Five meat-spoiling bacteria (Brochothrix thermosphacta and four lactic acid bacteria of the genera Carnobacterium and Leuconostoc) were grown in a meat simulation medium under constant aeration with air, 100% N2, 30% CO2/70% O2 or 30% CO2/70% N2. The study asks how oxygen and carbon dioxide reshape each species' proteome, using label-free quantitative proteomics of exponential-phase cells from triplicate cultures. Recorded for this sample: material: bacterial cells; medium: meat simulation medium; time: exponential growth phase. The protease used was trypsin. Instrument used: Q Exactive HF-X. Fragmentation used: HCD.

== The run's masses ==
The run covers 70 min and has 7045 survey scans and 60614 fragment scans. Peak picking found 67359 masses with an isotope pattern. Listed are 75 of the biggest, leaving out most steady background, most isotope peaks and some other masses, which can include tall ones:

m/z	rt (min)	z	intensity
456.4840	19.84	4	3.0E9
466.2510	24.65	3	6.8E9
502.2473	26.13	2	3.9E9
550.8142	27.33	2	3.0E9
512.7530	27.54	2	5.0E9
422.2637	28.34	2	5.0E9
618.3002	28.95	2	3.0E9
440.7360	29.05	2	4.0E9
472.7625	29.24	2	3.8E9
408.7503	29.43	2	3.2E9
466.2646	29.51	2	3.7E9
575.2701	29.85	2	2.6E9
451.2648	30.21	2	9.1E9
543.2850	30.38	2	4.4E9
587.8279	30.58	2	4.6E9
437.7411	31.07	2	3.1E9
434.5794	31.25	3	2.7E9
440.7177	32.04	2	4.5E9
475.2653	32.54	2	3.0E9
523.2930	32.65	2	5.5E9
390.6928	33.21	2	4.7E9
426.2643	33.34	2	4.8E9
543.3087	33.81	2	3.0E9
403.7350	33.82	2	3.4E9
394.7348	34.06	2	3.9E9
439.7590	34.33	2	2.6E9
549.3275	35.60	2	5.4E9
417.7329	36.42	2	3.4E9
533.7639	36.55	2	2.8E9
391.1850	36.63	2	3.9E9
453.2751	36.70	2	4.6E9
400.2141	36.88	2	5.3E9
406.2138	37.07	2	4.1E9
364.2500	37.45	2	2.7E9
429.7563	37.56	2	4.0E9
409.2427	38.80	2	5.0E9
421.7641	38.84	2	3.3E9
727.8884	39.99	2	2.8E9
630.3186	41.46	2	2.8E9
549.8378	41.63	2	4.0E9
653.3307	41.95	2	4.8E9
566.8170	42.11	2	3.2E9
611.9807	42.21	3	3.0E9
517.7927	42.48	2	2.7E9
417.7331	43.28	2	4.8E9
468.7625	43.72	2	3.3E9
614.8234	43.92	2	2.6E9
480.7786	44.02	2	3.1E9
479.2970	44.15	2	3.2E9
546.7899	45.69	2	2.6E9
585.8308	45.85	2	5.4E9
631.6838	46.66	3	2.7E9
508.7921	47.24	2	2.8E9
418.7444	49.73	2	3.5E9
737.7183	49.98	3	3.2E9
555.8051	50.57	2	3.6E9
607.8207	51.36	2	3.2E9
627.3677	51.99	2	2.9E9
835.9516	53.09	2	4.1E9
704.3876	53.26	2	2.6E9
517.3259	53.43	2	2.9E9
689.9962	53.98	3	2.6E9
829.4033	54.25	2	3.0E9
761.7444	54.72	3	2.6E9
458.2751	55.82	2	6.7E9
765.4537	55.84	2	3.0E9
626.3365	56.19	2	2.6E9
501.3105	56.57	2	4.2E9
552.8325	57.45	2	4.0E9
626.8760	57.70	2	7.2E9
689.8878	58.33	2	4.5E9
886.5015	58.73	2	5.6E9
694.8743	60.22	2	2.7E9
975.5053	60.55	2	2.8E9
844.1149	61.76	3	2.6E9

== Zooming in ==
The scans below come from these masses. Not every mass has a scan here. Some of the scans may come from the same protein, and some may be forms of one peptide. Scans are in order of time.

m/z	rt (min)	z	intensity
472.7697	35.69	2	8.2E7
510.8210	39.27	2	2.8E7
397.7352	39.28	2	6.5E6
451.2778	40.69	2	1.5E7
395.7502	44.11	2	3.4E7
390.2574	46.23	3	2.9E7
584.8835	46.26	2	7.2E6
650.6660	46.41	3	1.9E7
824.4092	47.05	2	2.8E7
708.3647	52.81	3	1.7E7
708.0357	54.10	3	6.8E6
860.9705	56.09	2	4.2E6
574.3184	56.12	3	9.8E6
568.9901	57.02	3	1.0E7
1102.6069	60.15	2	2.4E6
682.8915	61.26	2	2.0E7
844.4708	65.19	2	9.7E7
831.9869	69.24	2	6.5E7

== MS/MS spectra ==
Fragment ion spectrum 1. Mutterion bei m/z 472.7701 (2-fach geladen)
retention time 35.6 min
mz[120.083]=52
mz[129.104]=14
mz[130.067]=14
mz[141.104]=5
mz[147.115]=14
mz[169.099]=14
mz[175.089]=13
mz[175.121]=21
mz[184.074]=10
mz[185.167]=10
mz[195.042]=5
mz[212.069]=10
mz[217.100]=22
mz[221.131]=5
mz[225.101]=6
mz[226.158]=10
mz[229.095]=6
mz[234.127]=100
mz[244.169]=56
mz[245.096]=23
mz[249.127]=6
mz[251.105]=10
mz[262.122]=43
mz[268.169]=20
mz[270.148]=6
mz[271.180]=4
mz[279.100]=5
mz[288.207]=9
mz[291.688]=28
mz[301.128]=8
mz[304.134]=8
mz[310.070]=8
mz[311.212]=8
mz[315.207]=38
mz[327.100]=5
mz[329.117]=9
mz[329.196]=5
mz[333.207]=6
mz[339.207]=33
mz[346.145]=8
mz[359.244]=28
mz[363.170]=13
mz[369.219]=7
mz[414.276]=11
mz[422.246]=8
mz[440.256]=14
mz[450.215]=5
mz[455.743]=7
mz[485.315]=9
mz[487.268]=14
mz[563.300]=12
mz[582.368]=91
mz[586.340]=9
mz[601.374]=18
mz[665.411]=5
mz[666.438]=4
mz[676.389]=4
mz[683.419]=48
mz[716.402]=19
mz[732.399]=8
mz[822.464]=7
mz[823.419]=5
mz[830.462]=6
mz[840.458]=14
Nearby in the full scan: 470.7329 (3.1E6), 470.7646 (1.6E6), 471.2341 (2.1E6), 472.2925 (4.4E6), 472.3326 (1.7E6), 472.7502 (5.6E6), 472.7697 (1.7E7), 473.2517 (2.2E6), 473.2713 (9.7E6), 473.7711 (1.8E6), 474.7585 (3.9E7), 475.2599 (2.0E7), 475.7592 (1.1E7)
Fragment assignments:
| m/z | ion |
|---|---|
| 147.115 | y1 +K |
| 244.169 | y2 +P |
| 315.207 | y3 +A |
| 414.276 | y4 +V |
| 485.315 | y5 +A |
| 582.368 | y6 +P |
| 291.688 | y6++ |
| 683.419 | y7 +T |
| 262.122 | b2 +NF |
| 363.170 | b3 +T |
| 129.104 | y1-H2O |
| 226.158 | y2-H2O |
| 665.411 | y7-H2O |
| 333.207 | y7-H2O++ |
| 245.096 | b2-NH3 |
| 346.145 | b3-NH3 |
| 234.127 | a2 |
| 141.104 | internal PA-CO |
| 169.099 | internal PA |
| 221.131 | internal FT-CO |
| 249.127 | internal FT |
| 268.169 | internal PAV |
| 270.148 | internal TPA |
| 339.207 | internal PAVA |
| 369.219 | internal TPAV |
| 120.083 | imm(F) |
First choice: NFTPAVAPK
Certainty: 99%

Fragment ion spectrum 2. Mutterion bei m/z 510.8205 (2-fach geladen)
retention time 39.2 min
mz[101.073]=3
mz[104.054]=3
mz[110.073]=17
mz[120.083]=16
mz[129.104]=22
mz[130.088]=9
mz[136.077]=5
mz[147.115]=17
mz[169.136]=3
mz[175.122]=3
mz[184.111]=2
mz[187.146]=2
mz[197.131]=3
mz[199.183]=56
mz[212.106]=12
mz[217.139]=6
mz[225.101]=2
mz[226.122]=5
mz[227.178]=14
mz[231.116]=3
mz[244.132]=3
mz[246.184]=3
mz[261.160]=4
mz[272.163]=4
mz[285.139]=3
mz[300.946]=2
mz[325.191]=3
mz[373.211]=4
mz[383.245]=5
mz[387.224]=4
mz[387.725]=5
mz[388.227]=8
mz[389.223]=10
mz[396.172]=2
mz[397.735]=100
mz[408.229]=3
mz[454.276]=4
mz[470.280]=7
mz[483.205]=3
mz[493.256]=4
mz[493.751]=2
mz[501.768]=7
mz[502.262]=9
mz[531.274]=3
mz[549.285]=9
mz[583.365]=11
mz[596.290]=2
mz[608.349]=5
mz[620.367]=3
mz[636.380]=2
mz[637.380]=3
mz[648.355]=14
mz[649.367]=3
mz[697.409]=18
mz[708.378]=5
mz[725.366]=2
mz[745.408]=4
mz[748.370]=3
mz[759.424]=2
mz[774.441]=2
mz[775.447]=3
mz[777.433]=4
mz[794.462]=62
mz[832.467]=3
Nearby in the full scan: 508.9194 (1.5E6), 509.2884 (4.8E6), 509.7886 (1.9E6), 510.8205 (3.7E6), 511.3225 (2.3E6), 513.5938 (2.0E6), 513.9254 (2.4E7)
Fragment assignments:
| m/z | ion |
|---|---|
| 147.115 | y1 +K |
| 246.184 | y2 +V |
| 383.245 | y3 +H |
| 470.280 | y4 +S |
| 583.365 | y5 +L |
| 697.409 | y6 +N |
| 794.462 | y7 +P |
| 397.735 | y7++ |
| 454.276 | y8++ +L |
| 227.178 | b2 +LL |
| 388.227 | b7++ |
| 129.104 | y1-H2O |
| 130.088 | y1-NH3 |
| 777.433 | y7-NH3 |
| 389.223 | y7-NH3++ |
| 199.183 | a2 |
| 184.111 | internal PN-CO |
| 212.106 | internal PN |
| 225.101 | internal SH |
| 325.191 | internal LPN |
| 549.285 | internal PNLSH |
| 648.355 | internal PNLSHV |
| 110.073 | imm(H) |
First choice: LLPNLSHVK
Certainty: 99%

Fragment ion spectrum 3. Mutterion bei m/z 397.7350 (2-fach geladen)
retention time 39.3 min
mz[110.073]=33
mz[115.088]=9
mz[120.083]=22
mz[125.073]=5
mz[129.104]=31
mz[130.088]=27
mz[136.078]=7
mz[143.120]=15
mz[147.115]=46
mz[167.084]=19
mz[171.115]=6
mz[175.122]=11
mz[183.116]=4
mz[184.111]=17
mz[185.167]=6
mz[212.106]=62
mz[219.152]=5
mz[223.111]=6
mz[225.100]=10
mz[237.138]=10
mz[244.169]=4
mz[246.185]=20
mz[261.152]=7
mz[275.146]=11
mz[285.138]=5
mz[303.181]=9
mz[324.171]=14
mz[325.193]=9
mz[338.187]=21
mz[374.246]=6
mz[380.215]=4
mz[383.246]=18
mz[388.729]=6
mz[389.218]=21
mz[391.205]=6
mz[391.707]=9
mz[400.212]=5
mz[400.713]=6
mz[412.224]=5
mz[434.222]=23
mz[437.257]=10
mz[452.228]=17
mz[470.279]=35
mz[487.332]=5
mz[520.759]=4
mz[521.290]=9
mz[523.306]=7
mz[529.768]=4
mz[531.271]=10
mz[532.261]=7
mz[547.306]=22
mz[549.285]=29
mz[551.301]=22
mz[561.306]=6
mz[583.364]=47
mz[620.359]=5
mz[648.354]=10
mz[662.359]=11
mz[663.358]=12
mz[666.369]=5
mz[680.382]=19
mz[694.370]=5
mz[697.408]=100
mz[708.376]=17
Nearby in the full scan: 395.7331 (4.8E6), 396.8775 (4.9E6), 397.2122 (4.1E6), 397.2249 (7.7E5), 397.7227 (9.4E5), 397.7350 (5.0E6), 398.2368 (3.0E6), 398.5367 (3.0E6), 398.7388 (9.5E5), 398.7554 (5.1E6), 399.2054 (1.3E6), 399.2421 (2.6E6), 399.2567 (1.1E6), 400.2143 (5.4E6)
Against scan 2, this peptide measures about 226.17 Da lighter. The two peak together, so the shorter may have broken off the longer in the ion source. The peaks in common include that scan's y1, y2, y3, y4, y5 and y6. Moved by the same mass, divided by the ion's charge: that scan's b7++ to 275.146 (b5++ here).
Fragment assignments:
| m/z | ion |
|---|---|
| 147.115 | y1 +K |
| 246.185 | y2 +V |
| 383.246 | y3 +H |
| 470.279 | y4 +S |
| 583.364 | y5 +L |
| 697.408 | y6 +N |
| 212.106 | b2 +PN |
| 325.193 | b3 +L |
| 412.224 | b4 +S |
| 549.285 | b5 +H |
| 275.146 | b5++ |
| 648.354 | b6 +V |
| 129.104 | y1-H2O |
| 130.088 | y1-NH3 |
| 680.382 | y6-NH3 |
| 531.271 | b5-H2O |
| 532.261 | b5-NH3 |
| 184.111 | a2 |
| 521.290 | a5 |
| 620.359 | a6 |
| 388.729 | p-H2O++ |
| 389.218 | p-NH3++ |
| 225.100 | internal SH |
| 237.138 | internal HV |
| 324.171 | internal SHV |
| 338.187 | internal LSH |
| 437.257 | internal LSHV |
| 452.228 | internal NLSH |
| 110.073 | imm(H) |
First choice: PNLSHVK
Certainty: 99%

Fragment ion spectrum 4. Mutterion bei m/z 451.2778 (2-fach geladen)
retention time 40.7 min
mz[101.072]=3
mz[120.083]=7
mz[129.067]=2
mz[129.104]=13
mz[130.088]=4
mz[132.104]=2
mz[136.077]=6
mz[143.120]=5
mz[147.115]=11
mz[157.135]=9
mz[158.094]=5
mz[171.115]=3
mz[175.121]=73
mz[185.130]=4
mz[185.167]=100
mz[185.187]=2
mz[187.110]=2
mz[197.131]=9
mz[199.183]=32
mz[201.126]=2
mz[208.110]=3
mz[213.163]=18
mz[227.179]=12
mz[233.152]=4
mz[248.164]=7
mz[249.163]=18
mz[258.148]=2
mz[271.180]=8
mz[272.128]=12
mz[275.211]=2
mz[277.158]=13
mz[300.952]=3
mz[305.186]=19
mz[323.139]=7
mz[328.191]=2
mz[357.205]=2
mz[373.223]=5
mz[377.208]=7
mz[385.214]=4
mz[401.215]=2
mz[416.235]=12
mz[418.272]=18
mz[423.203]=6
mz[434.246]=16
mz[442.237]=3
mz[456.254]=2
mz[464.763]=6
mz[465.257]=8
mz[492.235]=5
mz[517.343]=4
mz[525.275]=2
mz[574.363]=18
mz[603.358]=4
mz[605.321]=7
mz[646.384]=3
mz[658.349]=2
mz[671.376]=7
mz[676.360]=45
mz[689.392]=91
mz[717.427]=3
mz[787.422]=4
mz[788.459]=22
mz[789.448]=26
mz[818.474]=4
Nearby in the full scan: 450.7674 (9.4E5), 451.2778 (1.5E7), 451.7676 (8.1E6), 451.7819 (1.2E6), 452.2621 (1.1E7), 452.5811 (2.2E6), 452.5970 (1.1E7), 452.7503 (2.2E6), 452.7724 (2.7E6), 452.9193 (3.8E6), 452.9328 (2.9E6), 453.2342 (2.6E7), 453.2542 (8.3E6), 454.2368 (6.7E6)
Fragment assignments:
| m/z | ion |
|---|---|
| 147.115 | y1 +K |
| 248.164 | y2 +T |
| 305.186 | y3 +G |
| 418.272 | y4 +L |
| 517.343 | y5 +V |
| 574.363 | y6 +G |
| 689.392 | y7 +N[Deamidated] |
| 788.459 | y8 +V |
| 213.163 | b2 +LV |
| 328.191 | b3 +N[Deamidated] |
| 385.214 | b4 +G |
| 129.104 | y1-H2O |
| 130.088 | y1-NH3 |
| 201.126 | y4-NH3++ |
| 671.376 | y7-H2O |
| 185.167 | a2 |
| 143.120 | internal LG-CO |
| 171.115 | internal LG |
| 272.128 | internal VN[Deamidated]G |
First choice: LVN[Deamidated]GVLGTK
Certainty: 99%

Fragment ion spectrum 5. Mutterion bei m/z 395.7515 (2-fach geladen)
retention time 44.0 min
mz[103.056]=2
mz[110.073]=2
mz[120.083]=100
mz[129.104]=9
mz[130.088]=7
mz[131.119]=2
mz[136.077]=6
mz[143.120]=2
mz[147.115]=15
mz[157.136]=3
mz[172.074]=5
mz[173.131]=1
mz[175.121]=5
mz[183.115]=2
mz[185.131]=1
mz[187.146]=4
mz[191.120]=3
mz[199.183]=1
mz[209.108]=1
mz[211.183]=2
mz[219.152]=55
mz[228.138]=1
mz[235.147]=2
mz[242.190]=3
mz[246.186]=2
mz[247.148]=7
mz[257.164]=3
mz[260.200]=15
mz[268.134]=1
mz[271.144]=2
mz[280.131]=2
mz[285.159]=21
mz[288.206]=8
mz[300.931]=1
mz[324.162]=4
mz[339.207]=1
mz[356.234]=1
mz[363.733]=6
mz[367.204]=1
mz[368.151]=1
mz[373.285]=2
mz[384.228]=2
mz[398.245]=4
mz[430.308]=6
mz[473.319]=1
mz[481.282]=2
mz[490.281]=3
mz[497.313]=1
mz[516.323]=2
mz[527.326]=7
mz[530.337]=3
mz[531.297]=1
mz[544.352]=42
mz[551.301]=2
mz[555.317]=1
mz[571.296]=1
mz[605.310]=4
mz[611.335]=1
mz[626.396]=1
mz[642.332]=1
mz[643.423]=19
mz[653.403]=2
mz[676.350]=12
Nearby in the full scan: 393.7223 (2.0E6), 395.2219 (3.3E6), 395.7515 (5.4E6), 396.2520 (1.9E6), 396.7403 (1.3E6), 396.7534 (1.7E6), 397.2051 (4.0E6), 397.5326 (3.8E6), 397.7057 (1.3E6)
Fragment assignments:
| m/z | ion |
|---|---|
| 147.115 | y1 +K |
| 260.200 | y2 +L |
| 373.285 | y3 +L |
| 430.308 | y4 +G |
| 544.352 | y5 +N |
| 643.423 | y6 +V |
| 247.148 | b2 +FV |
| 531.297 | b5 +NGL |
| 129.104 | y1-H2O |
| 130.088 | y1-NH3 |
| 242.190 | y2-H2O |
| 527.326 | y5-NH3 |
| 626.396 | y6-NH3 |
| 219.152 | a2 |
| 172.074 | internal NG |
| 271.144 | internal VNG |
| 285.159 | internal NGL |
| 384.228 | internal VNGL |
| 398.245 | internal NGLL |
| 120.083 | imm(F) |
First choice: FVNGLLK
Certainty: 98%

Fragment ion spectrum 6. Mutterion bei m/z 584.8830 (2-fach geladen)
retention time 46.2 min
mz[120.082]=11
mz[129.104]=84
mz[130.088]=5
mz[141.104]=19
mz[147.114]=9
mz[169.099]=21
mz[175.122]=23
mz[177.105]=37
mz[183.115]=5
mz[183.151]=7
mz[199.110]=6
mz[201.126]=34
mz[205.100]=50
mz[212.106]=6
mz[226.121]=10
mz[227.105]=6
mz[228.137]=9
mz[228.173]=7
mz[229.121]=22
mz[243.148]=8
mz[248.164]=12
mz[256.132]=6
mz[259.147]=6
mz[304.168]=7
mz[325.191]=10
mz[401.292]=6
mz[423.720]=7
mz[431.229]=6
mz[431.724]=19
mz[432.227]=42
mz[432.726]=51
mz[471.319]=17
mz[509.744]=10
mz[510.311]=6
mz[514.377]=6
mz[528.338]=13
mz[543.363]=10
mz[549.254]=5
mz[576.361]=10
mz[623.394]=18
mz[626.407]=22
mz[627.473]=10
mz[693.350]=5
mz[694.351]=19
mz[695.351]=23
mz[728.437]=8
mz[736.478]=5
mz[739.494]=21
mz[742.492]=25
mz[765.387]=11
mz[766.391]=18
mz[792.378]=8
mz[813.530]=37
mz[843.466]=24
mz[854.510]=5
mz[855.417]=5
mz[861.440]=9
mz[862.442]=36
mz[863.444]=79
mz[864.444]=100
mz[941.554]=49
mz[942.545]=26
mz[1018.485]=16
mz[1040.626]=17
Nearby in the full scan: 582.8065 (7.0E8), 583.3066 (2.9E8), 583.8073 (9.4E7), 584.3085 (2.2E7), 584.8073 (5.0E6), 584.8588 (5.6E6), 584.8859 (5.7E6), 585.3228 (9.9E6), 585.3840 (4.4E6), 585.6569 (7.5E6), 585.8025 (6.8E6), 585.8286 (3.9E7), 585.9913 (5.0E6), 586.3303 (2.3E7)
Fragment assignments:
| m/z | ion |
|---|---|
| 175.122 | y1 +R |
| 401.292 | y3 +IL |
| 514.377 | y4 +I |
| 742.492 | y6 +DL |
| 813.530 | y7 +A |
| 471.319 | y8++ +K |
| 528.338 | y9++ +N |
| 228.137 | b2 +IN |
First choice: INKADLIILR
Certainty: 90%

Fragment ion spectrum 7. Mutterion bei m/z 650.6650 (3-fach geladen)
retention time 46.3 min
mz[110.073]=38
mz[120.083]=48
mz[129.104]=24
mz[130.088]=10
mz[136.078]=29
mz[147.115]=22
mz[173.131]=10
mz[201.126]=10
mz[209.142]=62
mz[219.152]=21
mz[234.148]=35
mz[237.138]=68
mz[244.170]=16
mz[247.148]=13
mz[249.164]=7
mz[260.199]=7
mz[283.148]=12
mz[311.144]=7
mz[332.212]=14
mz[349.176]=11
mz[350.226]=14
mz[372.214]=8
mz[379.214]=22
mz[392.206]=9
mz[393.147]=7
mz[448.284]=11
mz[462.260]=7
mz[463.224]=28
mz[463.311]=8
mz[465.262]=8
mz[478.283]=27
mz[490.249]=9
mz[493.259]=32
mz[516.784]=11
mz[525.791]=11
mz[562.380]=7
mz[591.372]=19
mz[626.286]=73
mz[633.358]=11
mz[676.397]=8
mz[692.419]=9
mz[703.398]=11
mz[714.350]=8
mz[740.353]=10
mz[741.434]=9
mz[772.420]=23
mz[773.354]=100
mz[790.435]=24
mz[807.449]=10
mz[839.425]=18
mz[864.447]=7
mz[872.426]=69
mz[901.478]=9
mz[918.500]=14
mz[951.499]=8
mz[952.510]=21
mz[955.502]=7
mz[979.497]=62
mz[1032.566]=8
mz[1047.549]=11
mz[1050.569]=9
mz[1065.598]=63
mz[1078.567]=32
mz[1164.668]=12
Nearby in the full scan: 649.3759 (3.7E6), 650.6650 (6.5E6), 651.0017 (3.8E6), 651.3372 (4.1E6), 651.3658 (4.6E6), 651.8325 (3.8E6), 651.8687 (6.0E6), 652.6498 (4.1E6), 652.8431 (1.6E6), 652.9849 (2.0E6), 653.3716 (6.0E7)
Fragment assignments:
| m/z | ion |
|---|---|
| 147.115 | y1 +K |
| 234.148 | y2 +S |
| 349.176 | y3 +D |
| 463.224 | y4 +N |
| 626.286 | y5 +Y |
| 773.354 | y6 +F |
| 872.426 | y7 +V |
| 379.214 | b3 +LQH |
| 478.283 | b4 +V |
| 591.372 | b5 +L |
| 692.419 | b6 +T |
| 807.449 | b7 +D |
| 979.497 | b9 +N[Deamidated]G |
| 490.249 | b9++ |
| 1078.567 | b10 +V |
| 129.104 | y1-H2O |
| 130.088 | y1-NH3 |
| 951.499 | a9 |
| 1050.569 | a10 |
| 209.142 | internal HV-CO |
| 219.152 | internal VF-CO |
| 237.138 | internal HV |
| 247.148 | internal VF |
| 283.148 | internal FY-CO |
| 311.144 | internal FY |
| 350.226 | internal HVL |
| 393.147 | internal YND |
| 110.073 | imm(H) |
| 120.083 | imm(F) |
| 136.078 | imm(Y) |
First choice: LQHVLTDN[Deamidated]GVVFYNDSK
Certainty: 95%

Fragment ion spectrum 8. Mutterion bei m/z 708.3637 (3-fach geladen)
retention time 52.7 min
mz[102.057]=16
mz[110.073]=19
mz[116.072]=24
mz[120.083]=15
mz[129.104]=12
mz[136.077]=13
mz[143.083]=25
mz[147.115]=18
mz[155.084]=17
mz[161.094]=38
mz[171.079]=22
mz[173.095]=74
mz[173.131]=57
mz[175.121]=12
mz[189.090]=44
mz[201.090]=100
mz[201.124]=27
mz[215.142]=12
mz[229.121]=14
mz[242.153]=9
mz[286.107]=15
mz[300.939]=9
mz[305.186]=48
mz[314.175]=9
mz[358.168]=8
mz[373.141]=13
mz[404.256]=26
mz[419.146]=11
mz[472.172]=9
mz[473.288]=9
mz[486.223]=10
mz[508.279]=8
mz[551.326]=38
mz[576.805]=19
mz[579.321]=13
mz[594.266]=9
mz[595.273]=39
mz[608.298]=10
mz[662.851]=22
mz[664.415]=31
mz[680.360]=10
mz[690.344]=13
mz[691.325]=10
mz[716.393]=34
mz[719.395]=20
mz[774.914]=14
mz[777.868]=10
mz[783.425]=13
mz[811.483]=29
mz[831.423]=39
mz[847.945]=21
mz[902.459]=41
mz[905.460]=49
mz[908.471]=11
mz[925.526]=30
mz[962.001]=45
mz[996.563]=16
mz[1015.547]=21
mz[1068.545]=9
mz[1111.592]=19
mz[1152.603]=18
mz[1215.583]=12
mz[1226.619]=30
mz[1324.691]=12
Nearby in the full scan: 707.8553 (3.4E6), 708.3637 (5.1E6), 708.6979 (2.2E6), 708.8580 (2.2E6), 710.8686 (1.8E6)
Fragment assignments:
| m/z | ion |
|---|---|
| 175.121 | y1 +R |
| 473.288 | y4 +AIN |
| 716.393 | y6 +GW |
| 831.423 | y7 +N[Deamidated] |
| 902.459 | y8 +A |
| 1015.547 | y9 +L |
| 508.279 | y9++ |
| 1152.603 | y10 +H |
| 576.805 | y10++ |
| 1324.691 | y12 +TA |
| 662.851 | y12++ |
| 719.395 | y13++ +I |
| 783.425 | y14++ +Q |
| 847.945 | y15++ +E |
| 905.460 | y16++ +D |
| 962.001 | y17++ +L |
| 201.090 | b2 +AE |
| 314.175 | b3 +L |
| 774.914 | y14-NH3++ |
| 173.095 | a2 |
| 201.124 | internal LD-CO |
| 215.142 | internal IT |
| 229.121 | internal LD |
| 242.153 | internal QI |
| 358.168 | internal ELD |
| 373.141 | internal DEQ |
| 486.223 | internal LDEQ |
| 102.057 | imm(E) |
| 110.073 | imm(H) |
First choice: AELDEQITAHLAN[Deamidated]GWAINR
Certainty: 99%

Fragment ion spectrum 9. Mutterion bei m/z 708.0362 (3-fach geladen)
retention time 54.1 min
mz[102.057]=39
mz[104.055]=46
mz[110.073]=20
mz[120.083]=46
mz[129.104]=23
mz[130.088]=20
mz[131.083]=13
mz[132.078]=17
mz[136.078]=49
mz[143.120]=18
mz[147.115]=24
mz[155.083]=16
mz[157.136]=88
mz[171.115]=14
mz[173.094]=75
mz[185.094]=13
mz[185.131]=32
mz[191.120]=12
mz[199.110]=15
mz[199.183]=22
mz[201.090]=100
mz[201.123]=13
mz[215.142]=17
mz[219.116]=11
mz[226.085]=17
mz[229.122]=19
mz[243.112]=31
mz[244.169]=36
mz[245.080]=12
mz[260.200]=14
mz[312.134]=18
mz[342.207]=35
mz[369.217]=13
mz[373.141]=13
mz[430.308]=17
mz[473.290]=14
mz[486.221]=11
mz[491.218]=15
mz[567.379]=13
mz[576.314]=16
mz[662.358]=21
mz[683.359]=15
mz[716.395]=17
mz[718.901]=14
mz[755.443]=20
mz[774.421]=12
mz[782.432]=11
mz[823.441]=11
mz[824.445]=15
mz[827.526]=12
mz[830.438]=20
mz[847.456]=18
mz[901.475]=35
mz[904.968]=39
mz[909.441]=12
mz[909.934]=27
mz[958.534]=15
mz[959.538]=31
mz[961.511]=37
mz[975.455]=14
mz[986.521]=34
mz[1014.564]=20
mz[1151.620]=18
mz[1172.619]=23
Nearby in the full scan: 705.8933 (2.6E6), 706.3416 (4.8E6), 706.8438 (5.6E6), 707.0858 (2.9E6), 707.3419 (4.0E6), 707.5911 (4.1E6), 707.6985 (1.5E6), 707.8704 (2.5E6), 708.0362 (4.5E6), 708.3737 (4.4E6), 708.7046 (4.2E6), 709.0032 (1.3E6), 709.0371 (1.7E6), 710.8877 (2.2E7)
Relative to scan 8, the neutral mass is about 0.98 Da lighter. Recurring here: scan 8's b2, y4 and y6. Moved by the same mass, divided by the ion's charge: scan 8's y7 to 830.438, y8 to 901.475, y9 to 1014.564, y10 to 1151.620, y10++ to 576.314.
Fragment assignments:
| m/z | ion |
|---|---|
| 473.290 | y4 |
| 716.395 | y6 +GW |
| 830.438 | y7 +N |
| 901.475 | y8 +A |
| 1014.564 | y9 +L |
| 1151.620 | y10 +H |
| 576.314 | y10++ |
| 662.358 | y12++ +TA |
| 718.901 | y13++ +I |
| 847.456 | y15++ +EQ |
| 904.968 | y16++ +D |
| 961.511 | y17++ +L |
| 201.090 | b2 +AE |
| 774.421 | y14-NH3++ |
| 173.094 | a2 |
| 243.112 | internal ANG |
| 373.141 | internal DEQ |
| 102.057 | imm(E) |
| 110.073 | imm(H) |
First choice: AELDEQITAHLANGWAINR
Certainty: 99%

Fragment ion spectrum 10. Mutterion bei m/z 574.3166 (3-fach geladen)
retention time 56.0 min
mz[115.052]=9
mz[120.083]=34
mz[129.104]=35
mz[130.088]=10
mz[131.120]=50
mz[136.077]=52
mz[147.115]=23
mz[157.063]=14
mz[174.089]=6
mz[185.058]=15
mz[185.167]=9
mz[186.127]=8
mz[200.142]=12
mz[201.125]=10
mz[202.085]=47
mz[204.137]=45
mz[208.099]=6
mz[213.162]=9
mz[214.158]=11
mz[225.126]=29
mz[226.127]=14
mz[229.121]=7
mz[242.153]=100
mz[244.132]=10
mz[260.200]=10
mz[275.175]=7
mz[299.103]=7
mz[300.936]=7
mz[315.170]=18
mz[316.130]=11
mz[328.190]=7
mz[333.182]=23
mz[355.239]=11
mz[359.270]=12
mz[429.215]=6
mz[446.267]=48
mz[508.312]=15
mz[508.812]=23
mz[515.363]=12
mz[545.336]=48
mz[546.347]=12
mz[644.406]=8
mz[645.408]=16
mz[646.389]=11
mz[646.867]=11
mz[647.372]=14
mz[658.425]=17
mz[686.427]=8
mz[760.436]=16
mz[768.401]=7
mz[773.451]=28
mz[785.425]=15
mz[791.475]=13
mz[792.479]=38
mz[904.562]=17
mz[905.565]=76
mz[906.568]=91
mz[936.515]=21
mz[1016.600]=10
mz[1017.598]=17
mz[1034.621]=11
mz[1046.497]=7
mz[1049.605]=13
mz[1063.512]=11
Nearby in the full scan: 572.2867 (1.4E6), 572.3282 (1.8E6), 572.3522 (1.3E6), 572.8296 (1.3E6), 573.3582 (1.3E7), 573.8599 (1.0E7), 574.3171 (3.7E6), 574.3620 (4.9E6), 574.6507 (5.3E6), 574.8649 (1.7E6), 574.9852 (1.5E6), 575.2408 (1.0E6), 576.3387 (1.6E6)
Fragment assignments:
| m/z | ion |
|---|---|
| 147.115 | y1 +K |
| 204.137 | y2 +G |
| 333.182 | y3 +E |
| 446.267 | y4 +L |
| 545.336 | y5 +V |
| 658.425 | y6 +I |
| 773.451 | y7 +D |
| 936.515 | y8 +Y |
| 1049.605 | y9 +L |
| 646.867 | y11++ +DK |
| 760.436 | y13++ +NI |
| 202.085 | b2 +SN |
| 316.130 | b3 +N |
| 429.215 | b4 +I |
| 785.425 | b7 +DKL |
| 1063.512 | b9 +YD |
| 129.104 | y1-H2O |
| 130.088 | y1-NH3 |
| 186.127 | y2-H2O |
| 315.170 | y3-H2O |
| 185.058 | b2-NH3 |
| 299.103 | b3-NH3 |
| 768.401 | b7-NH3 |
| 1046.497 | b9-NH3 |
| 174.089 | a2 |
| 328.190 | internal DIV |
| 136.077 | imm(Y) |
| 647.372 | y11++ isotope |
First choice: SNNIDKLYDIVLEGK
Certainty: 99%

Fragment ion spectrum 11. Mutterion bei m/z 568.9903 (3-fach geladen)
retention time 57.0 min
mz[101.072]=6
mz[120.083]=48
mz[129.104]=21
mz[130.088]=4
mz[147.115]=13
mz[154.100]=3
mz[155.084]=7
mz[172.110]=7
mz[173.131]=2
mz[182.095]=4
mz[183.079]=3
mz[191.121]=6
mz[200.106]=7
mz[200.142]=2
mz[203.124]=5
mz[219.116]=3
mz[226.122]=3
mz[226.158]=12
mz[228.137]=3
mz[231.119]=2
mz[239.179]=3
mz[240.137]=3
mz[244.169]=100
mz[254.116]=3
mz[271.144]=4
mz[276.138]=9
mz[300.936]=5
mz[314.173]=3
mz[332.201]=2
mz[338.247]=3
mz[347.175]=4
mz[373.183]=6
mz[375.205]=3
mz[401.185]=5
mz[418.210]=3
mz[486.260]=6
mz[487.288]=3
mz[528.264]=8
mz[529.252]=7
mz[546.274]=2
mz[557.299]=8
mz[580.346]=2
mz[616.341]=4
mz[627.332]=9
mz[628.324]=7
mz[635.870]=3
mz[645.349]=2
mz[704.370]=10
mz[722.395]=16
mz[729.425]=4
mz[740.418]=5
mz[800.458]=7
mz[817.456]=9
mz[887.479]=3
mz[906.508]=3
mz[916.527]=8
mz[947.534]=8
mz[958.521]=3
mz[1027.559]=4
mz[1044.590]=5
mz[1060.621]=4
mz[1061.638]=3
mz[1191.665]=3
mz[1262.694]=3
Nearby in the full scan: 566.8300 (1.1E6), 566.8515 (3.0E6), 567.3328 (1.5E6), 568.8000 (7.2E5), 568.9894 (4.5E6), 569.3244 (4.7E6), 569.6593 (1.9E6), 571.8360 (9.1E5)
Fragment assignments:
| m/z | ion |
|---|---|
| 147.115 | y1 +K |
| 244.169 | y2 +P |
| 487.288 | y4 +KD |
| 616.341 | y5 +E |
| 729.425 | y6 +L |
| 800.458 | y7 +A |
| 947.534 | y8 +F |
| 1060.621 | y9 +L |
| 580.346 | y10++ +V |
| 200.106 | b2 +QA |
| 271.144 | b3 +A |
| 418.210 | b4 +F |
| 546.274 | b5 +Q |
| 645.349 | b6 +V |
| 129.104 | y1-H2O |
| 130.088 | y1-NH3 |
| 226.158 | y2-H2O |
| 635.870 | y11-NH3++ |
| 182.095 | b2-H2O |
| 183.079 | b2-NH3 |
| 254.116 | b3-NH3 |
| 401.185 | b4-NH3 |
| 528.264 | b5-H2O |
| 529.252 | b5-NH3 |
| 627.332 | b6-H2O |
| 628.324 | b6-NH3 |
| 740.418 | b7-H2O |
| 887.479 | b8-H2O |
| 958.521 | b9-H2O |
| 722.395 | b13-H2O++ |
| 101.072 | a1 |
| 172.110 | a2 |
| 191.121 | internal AF-CO |
| 200.142 | internal QV-CO |
| 219.116 | internal AF |
| 228.137 | internal QV |
| 276.138 | internal FQ |
| 314.173 | internal ALE |
| 332.201 | internal LFA |
| 347.175 | internal AFQ |
| 375.205 | internal FQV |
| 486.260 | internal LEKD |
| 120.083 | imm(F) |
First choice: QAAFQVLFALEKDPK
Certainty: 99%

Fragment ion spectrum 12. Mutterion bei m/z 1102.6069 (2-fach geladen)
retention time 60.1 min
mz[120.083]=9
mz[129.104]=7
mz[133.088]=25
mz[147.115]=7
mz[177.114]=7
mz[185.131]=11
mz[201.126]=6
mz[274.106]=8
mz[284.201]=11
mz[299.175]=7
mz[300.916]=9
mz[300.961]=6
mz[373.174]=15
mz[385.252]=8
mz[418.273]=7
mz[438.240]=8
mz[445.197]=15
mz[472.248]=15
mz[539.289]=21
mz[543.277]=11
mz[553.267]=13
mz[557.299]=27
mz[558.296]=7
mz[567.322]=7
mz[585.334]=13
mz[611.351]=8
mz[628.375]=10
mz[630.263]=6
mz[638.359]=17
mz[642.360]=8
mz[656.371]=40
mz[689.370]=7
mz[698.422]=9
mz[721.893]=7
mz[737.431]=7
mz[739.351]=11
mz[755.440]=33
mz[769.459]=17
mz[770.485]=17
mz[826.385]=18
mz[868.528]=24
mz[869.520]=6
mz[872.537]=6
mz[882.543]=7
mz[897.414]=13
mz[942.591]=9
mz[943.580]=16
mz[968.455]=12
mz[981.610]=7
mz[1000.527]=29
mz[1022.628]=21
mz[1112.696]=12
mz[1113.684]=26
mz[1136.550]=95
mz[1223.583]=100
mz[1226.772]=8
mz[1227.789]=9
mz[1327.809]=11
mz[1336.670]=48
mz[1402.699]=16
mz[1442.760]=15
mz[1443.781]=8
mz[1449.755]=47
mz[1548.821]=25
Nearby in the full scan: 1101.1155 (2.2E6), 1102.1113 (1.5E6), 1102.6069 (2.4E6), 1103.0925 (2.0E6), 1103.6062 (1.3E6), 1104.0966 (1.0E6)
Fragment assignments:
| m/z | ion |
|---|---|
| 147.115 | y1 +K |
| 438.240 | y3 +QY |
| 553.267 | y4 +D |
| 739.351 | y5 +W |
| 826.385 | y6 +S |
| 897.414 | y7 +A |
| 968.455 | y8 +A |
| 1136.550 | y10 +PA |
| 1223.583 | y11 +S |
| 1336.670 | y12 +L |
| 1449.755 | y13 +L |
| 1548.821 | y14 +V |
| 185.131 | b2 +LA |
| 284.201 | b3 +V |
| 385.252 | b4 +T |
| 557.299 | b6 +GD |
| 656.371 | b7 +V |
| 755.440 | b8 +V |
| 868.528 | b9 +L |
| 981.610 | b10 +L |
| 129.104 | y1-H2O |
| 539.289 | b6-H2O |
| 638.359 | b7-H2O |
| 737.431 | b8-H2O |
| 628.375 | a7 |
| 201.126 | internal VT |
| 274.106 | internal TGD |
| 373.174 | internal VTGD |
First choice: LAVTGDVVLLSPAAASWDQYK
Certainty: 90%

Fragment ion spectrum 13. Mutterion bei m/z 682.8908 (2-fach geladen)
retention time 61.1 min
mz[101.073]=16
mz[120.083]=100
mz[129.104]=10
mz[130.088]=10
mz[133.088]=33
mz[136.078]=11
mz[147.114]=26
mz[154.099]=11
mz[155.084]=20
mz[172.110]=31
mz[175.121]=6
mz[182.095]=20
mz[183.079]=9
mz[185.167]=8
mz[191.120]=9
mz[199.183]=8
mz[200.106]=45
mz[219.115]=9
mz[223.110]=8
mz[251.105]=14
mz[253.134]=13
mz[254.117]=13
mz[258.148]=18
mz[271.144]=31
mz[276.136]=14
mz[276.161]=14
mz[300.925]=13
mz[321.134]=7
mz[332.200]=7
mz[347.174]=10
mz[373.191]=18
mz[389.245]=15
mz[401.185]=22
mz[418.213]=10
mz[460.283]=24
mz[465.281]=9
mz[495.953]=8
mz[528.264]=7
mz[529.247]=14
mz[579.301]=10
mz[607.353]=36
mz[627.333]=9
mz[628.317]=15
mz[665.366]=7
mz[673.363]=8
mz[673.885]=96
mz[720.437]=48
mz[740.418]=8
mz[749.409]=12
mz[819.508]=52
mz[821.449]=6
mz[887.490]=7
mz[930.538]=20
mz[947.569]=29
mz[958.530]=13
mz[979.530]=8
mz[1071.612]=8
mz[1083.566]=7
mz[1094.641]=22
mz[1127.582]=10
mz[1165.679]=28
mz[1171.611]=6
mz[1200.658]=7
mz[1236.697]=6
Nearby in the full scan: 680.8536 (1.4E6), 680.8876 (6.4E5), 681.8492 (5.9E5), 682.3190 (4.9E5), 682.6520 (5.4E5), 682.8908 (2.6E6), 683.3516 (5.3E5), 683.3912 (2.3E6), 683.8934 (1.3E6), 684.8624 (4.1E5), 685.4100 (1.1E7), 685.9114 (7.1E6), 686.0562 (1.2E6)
Against scan 11, the neutral mass is about 340.18 Da lighter. The peaks in common include scan 11's b2, b3, b4 and y1. Moved by the same mass: that scan's y5 to 276.161 (y2 here), y6 to 389.245 (y3 here), y7 to 460.283 (y4 here), y8 to 607.353 (y5 here), y9 to 720.437 (y6 here).
Fragment assignments:
| m/z | ion |
|---|---|
| 147.114 | y1 +K |
| 276.161 | y2 +E |
| 389.245 | y3 +L |
| 460.283 | y4 +A |
| 607.353 | y5 +F |
| 720.437 | y6 +L |
| 819.508 | y7 +V |
| 947.569 | y8 +Q |
| 1094.641 | y9 +F |
| 1165.679 | y10 +A |
| 200.106 | b2 +QA |
| 271.144 | b3 +A |
| 418.213 | b4 +F |
| 129.104 | y1-H2O |
| 130.088 | y1-NH3 |
| 258.148 | y2-H2O |
| 930.538 | y8-NH3 |
| 465.281 | y8-H2O++ |
| 182.095 | b2-H2O |
| 183.079 | b2-NH3 |
| 253.134 | b3-H2O |
| 254.117 | b3-NH3 |
| 401.185 | b4-NH3 |
| 528.264 | b5-H2O |
| 529.247 | b5-NH3 |
| 627.333 | b6-H2O |
| 628.317 | b6-NH3 |
| 740.418 | b7-H2O |
| 887.490 | b8-H2O |
| 958.530 | b9-H2O |
| 1071.612 | b10-H2O |
| 1200.658 | b11-H2O |
| 101.073 | a1 |
| 172.110 | a2 |
| 673.885 | p-H2O++ |
| 191.120 | internal AF-CO |
| 219.115 | internal AF |
| 276.136 | internal FQ |
| 332.200 | internal LFA |
| 347.174 | internal AFQ |
| 120.083 | imm(F) |
First choice: QAAFQVLFALEK
Certainty: 99%

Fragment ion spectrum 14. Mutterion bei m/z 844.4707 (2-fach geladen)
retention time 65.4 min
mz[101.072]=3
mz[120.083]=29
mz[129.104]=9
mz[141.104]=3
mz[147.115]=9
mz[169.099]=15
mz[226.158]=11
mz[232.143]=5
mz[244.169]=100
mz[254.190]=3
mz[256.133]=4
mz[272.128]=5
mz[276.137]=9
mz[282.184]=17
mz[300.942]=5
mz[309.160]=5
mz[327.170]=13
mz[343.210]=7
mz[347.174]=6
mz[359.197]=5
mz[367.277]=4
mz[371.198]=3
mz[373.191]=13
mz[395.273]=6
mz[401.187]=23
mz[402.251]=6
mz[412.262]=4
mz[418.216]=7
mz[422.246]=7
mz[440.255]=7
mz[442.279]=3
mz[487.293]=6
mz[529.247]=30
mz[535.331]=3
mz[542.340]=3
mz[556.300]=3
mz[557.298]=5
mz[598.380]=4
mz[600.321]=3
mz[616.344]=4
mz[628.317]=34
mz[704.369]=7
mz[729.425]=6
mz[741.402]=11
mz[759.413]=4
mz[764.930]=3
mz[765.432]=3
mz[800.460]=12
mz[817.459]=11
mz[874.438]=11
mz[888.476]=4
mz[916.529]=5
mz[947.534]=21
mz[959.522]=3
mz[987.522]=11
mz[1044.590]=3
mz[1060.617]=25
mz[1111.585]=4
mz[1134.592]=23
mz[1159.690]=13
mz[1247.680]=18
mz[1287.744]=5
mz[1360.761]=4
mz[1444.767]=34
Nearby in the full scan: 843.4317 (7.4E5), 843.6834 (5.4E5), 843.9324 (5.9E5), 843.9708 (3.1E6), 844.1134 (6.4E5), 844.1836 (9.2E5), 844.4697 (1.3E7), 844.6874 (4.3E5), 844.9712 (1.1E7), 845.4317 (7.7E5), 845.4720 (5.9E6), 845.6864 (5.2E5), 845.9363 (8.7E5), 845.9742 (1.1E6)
Against scan 11, the neutral mass is about 17.02 Da lighter. The peaks in common include scan 11's y1, y2, y4, y5, y6, y7, y8 and y9. Shifted by that mass: that scan's b4 to 401.187, b5 to 529.247, b6 to 628.317.
Fragment assignments:
| m/z | ion |
|---|---|
| 147.115 | y1 +K |
| 244.169 | y2 +P |
| 359.197 | y3 +D |
| 487.293 | y4 +K |
| 616.344 | y5 +E |
| 729.425 | y6 +L |
| 800.460 | y7 +A |
| 947.534 | y8 +F |
| 1060.617 | y9 +L |
| 1159.690 | y10 +V |
| 1287.744 | y11 +Q |
| 401.187 | b4 |
| 529.247 | b5 +Q |
| 628.317 | b6 +V |
| 741.402 | b7 +L |
| 888.476 | b8 +F |
| 1444.767 | b13 |
| 129.104 | y1-H2O |
| 226.158 | y2-H2O |
| 373.191 | a4 |
| 600.321 | a6 |
| 276.137 | internal FQ |
| 347.174 | internal AFQ |
| 418.216 | internal AAFQ |
| 101.072 | imm(Q) |
| 120.083 | imm(F) |
First choice: [Gln->pyro-Glu]-QAAFQVLFALEKDPK
Certainty: 99%
Likely interfering peptide: SAPAIIFIDEIDAVGR (2+, m/z 843.97): y2 232.143, b3 256.133, b4 327.170, y4 402.251, b5 440.255, y7 759.413, y8 874.438, y9 987.522, y10 1134.592, y11 1247.680, y12 1360.761

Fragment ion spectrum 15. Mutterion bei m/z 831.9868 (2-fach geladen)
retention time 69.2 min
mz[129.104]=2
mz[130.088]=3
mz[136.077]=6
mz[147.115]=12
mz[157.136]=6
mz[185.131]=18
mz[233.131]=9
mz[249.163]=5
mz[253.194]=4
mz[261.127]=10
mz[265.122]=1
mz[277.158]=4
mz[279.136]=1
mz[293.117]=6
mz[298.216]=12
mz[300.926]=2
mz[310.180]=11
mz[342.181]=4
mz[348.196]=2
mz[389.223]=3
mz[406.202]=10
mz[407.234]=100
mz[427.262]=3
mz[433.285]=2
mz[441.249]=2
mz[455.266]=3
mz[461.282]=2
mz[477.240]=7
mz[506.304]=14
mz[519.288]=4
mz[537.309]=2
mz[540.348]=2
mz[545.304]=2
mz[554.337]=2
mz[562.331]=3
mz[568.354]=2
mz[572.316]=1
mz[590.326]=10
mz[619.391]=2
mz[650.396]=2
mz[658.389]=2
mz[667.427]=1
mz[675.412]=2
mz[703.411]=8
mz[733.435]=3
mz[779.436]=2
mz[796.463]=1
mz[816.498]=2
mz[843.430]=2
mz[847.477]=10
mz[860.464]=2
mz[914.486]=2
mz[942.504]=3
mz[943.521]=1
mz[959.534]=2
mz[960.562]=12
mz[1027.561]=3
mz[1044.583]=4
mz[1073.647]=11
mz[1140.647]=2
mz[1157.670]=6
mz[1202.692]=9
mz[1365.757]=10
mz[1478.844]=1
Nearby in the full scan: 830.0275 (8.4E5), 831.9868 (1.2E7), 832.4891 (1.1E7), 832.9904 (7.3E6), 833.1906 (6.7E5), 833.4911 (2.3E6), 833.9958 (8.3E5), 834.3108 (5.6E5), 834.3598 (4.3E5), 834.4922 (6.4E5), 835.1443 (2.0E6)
Fragment assignments:
| m/z | ion |
|---|---|
| 147.115 | y1 +K |
| 310.180 | y2 +Y |
| 407.234 | y3 +P |
| 506.304 | y4 +V |
| 619.391 | y5 +L |
| 733.435 | y6 +N |
| 847.477 | y7 +N |
| 960.562 | y8 +L |
| 1073.647 | y9 +L |
| 1202.692 | y10 +E |
| 1365.757 | y11 +Y |
| 1478.844 | y12 +I |
| 185.131 | b2 +LA |
| 298.216 | b3 +I |
| 461.282 | b4 +Y |
| 590.326 | b5 +E |
| 703.411 | b6 +L |
| 816.498 | b7 +L |
| 1044.583 | b9 +NN |
| 1157.670 | b10 +L |
| 129.104 | y1-H2O |
| 130.088 | y1-NH3 |
| 389.223 | y3-H2O |
| 572.316 | b5-H2O |
| 1027.561 | b9-NH3 |
| 1140.647 | b10-NH3 |
| 157.136 | a2 |
| 433.285 | a4 |
| 562.331 | a5 |
| 675.412 | a6 |
| 233.131 | internal PY-CO |
| 249.163 | internal IY-CO |
| 261.127 | internal PY |
| 265.122 | internal YE-CO |
| 277.158 | internal IY |
| 293.117 | internal YE |
| 342.181 | internal LNN |
| 348.196 | internal AIY |
| 406.202 | internal IYE |
| 441.249 | internal NNLV |
| 455.266 | internal LLNN |
| 477.240 | internal AIYE |
| 519.288 | internal IYEL |
| 136.077 | imm(Y) |
First choice: LAIYELLNNLVPYK
Certainty: 99%

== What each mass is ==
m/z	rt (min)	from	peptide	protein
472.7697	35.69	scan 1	NFTPAVAPK	nusB
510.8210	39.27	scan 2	LLPNLSHVK	murD
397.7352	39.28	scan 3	PNLSHVK	murD
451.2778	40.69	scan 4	LVN[Deamidated]GVLGTK	nusB
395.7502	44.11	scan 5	FVNGLLK	nusB
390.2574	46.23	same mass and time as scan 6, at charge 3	INKADLIILR	nusB
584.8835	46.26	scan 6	INKADLIILR	nusB
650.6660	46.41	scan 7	LQHVLTDN[Deamidated]GVVFYNDSK	murD
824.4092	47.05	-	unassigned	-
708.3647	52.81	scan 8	AELDEQITAHLAN[Deamidated]GWAINR	nusB
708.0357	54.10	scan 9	AELDEQITAHLANGWAINR	nusB
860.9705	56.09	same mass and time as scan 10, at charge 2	SNNIDKLYDIVLEGK	nusB
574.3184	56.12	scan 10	SNNIDKLYDIVLEGK	nusB
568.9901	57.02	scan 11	QAAFQVLFALEKDPK	nusB
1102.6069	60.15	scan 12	LAVTGDVVLLSPAAASWDQYK	murD
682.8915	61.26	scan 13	QAAFQVLFALEK	nusB
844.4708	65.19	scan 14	[Gln->pyro-Glu]-QAAFQVLFALEKDPK	nusB
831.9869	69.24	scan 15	LAIYELLNNLVPYK	nusB

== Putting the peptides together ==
- Scans 1, 4, 5, 6, 8, 9, 10, 11, 13, 14 and 15: 9 peptides of Transcription antitermination protein NusB (nusB, A0A9Q3SU86). These scans cover residues 11-40, 49-100 and 121-136 of its 138 residues.
- Scans 2, 3, 7 and 12: 4 peptides of UDP-N-acetylmuramoylalanine--D-glutamate ligase (murD, A0ABP2AZR2). These scans cover residues 313-329, 363-371 and 410-430 of its 449 residues.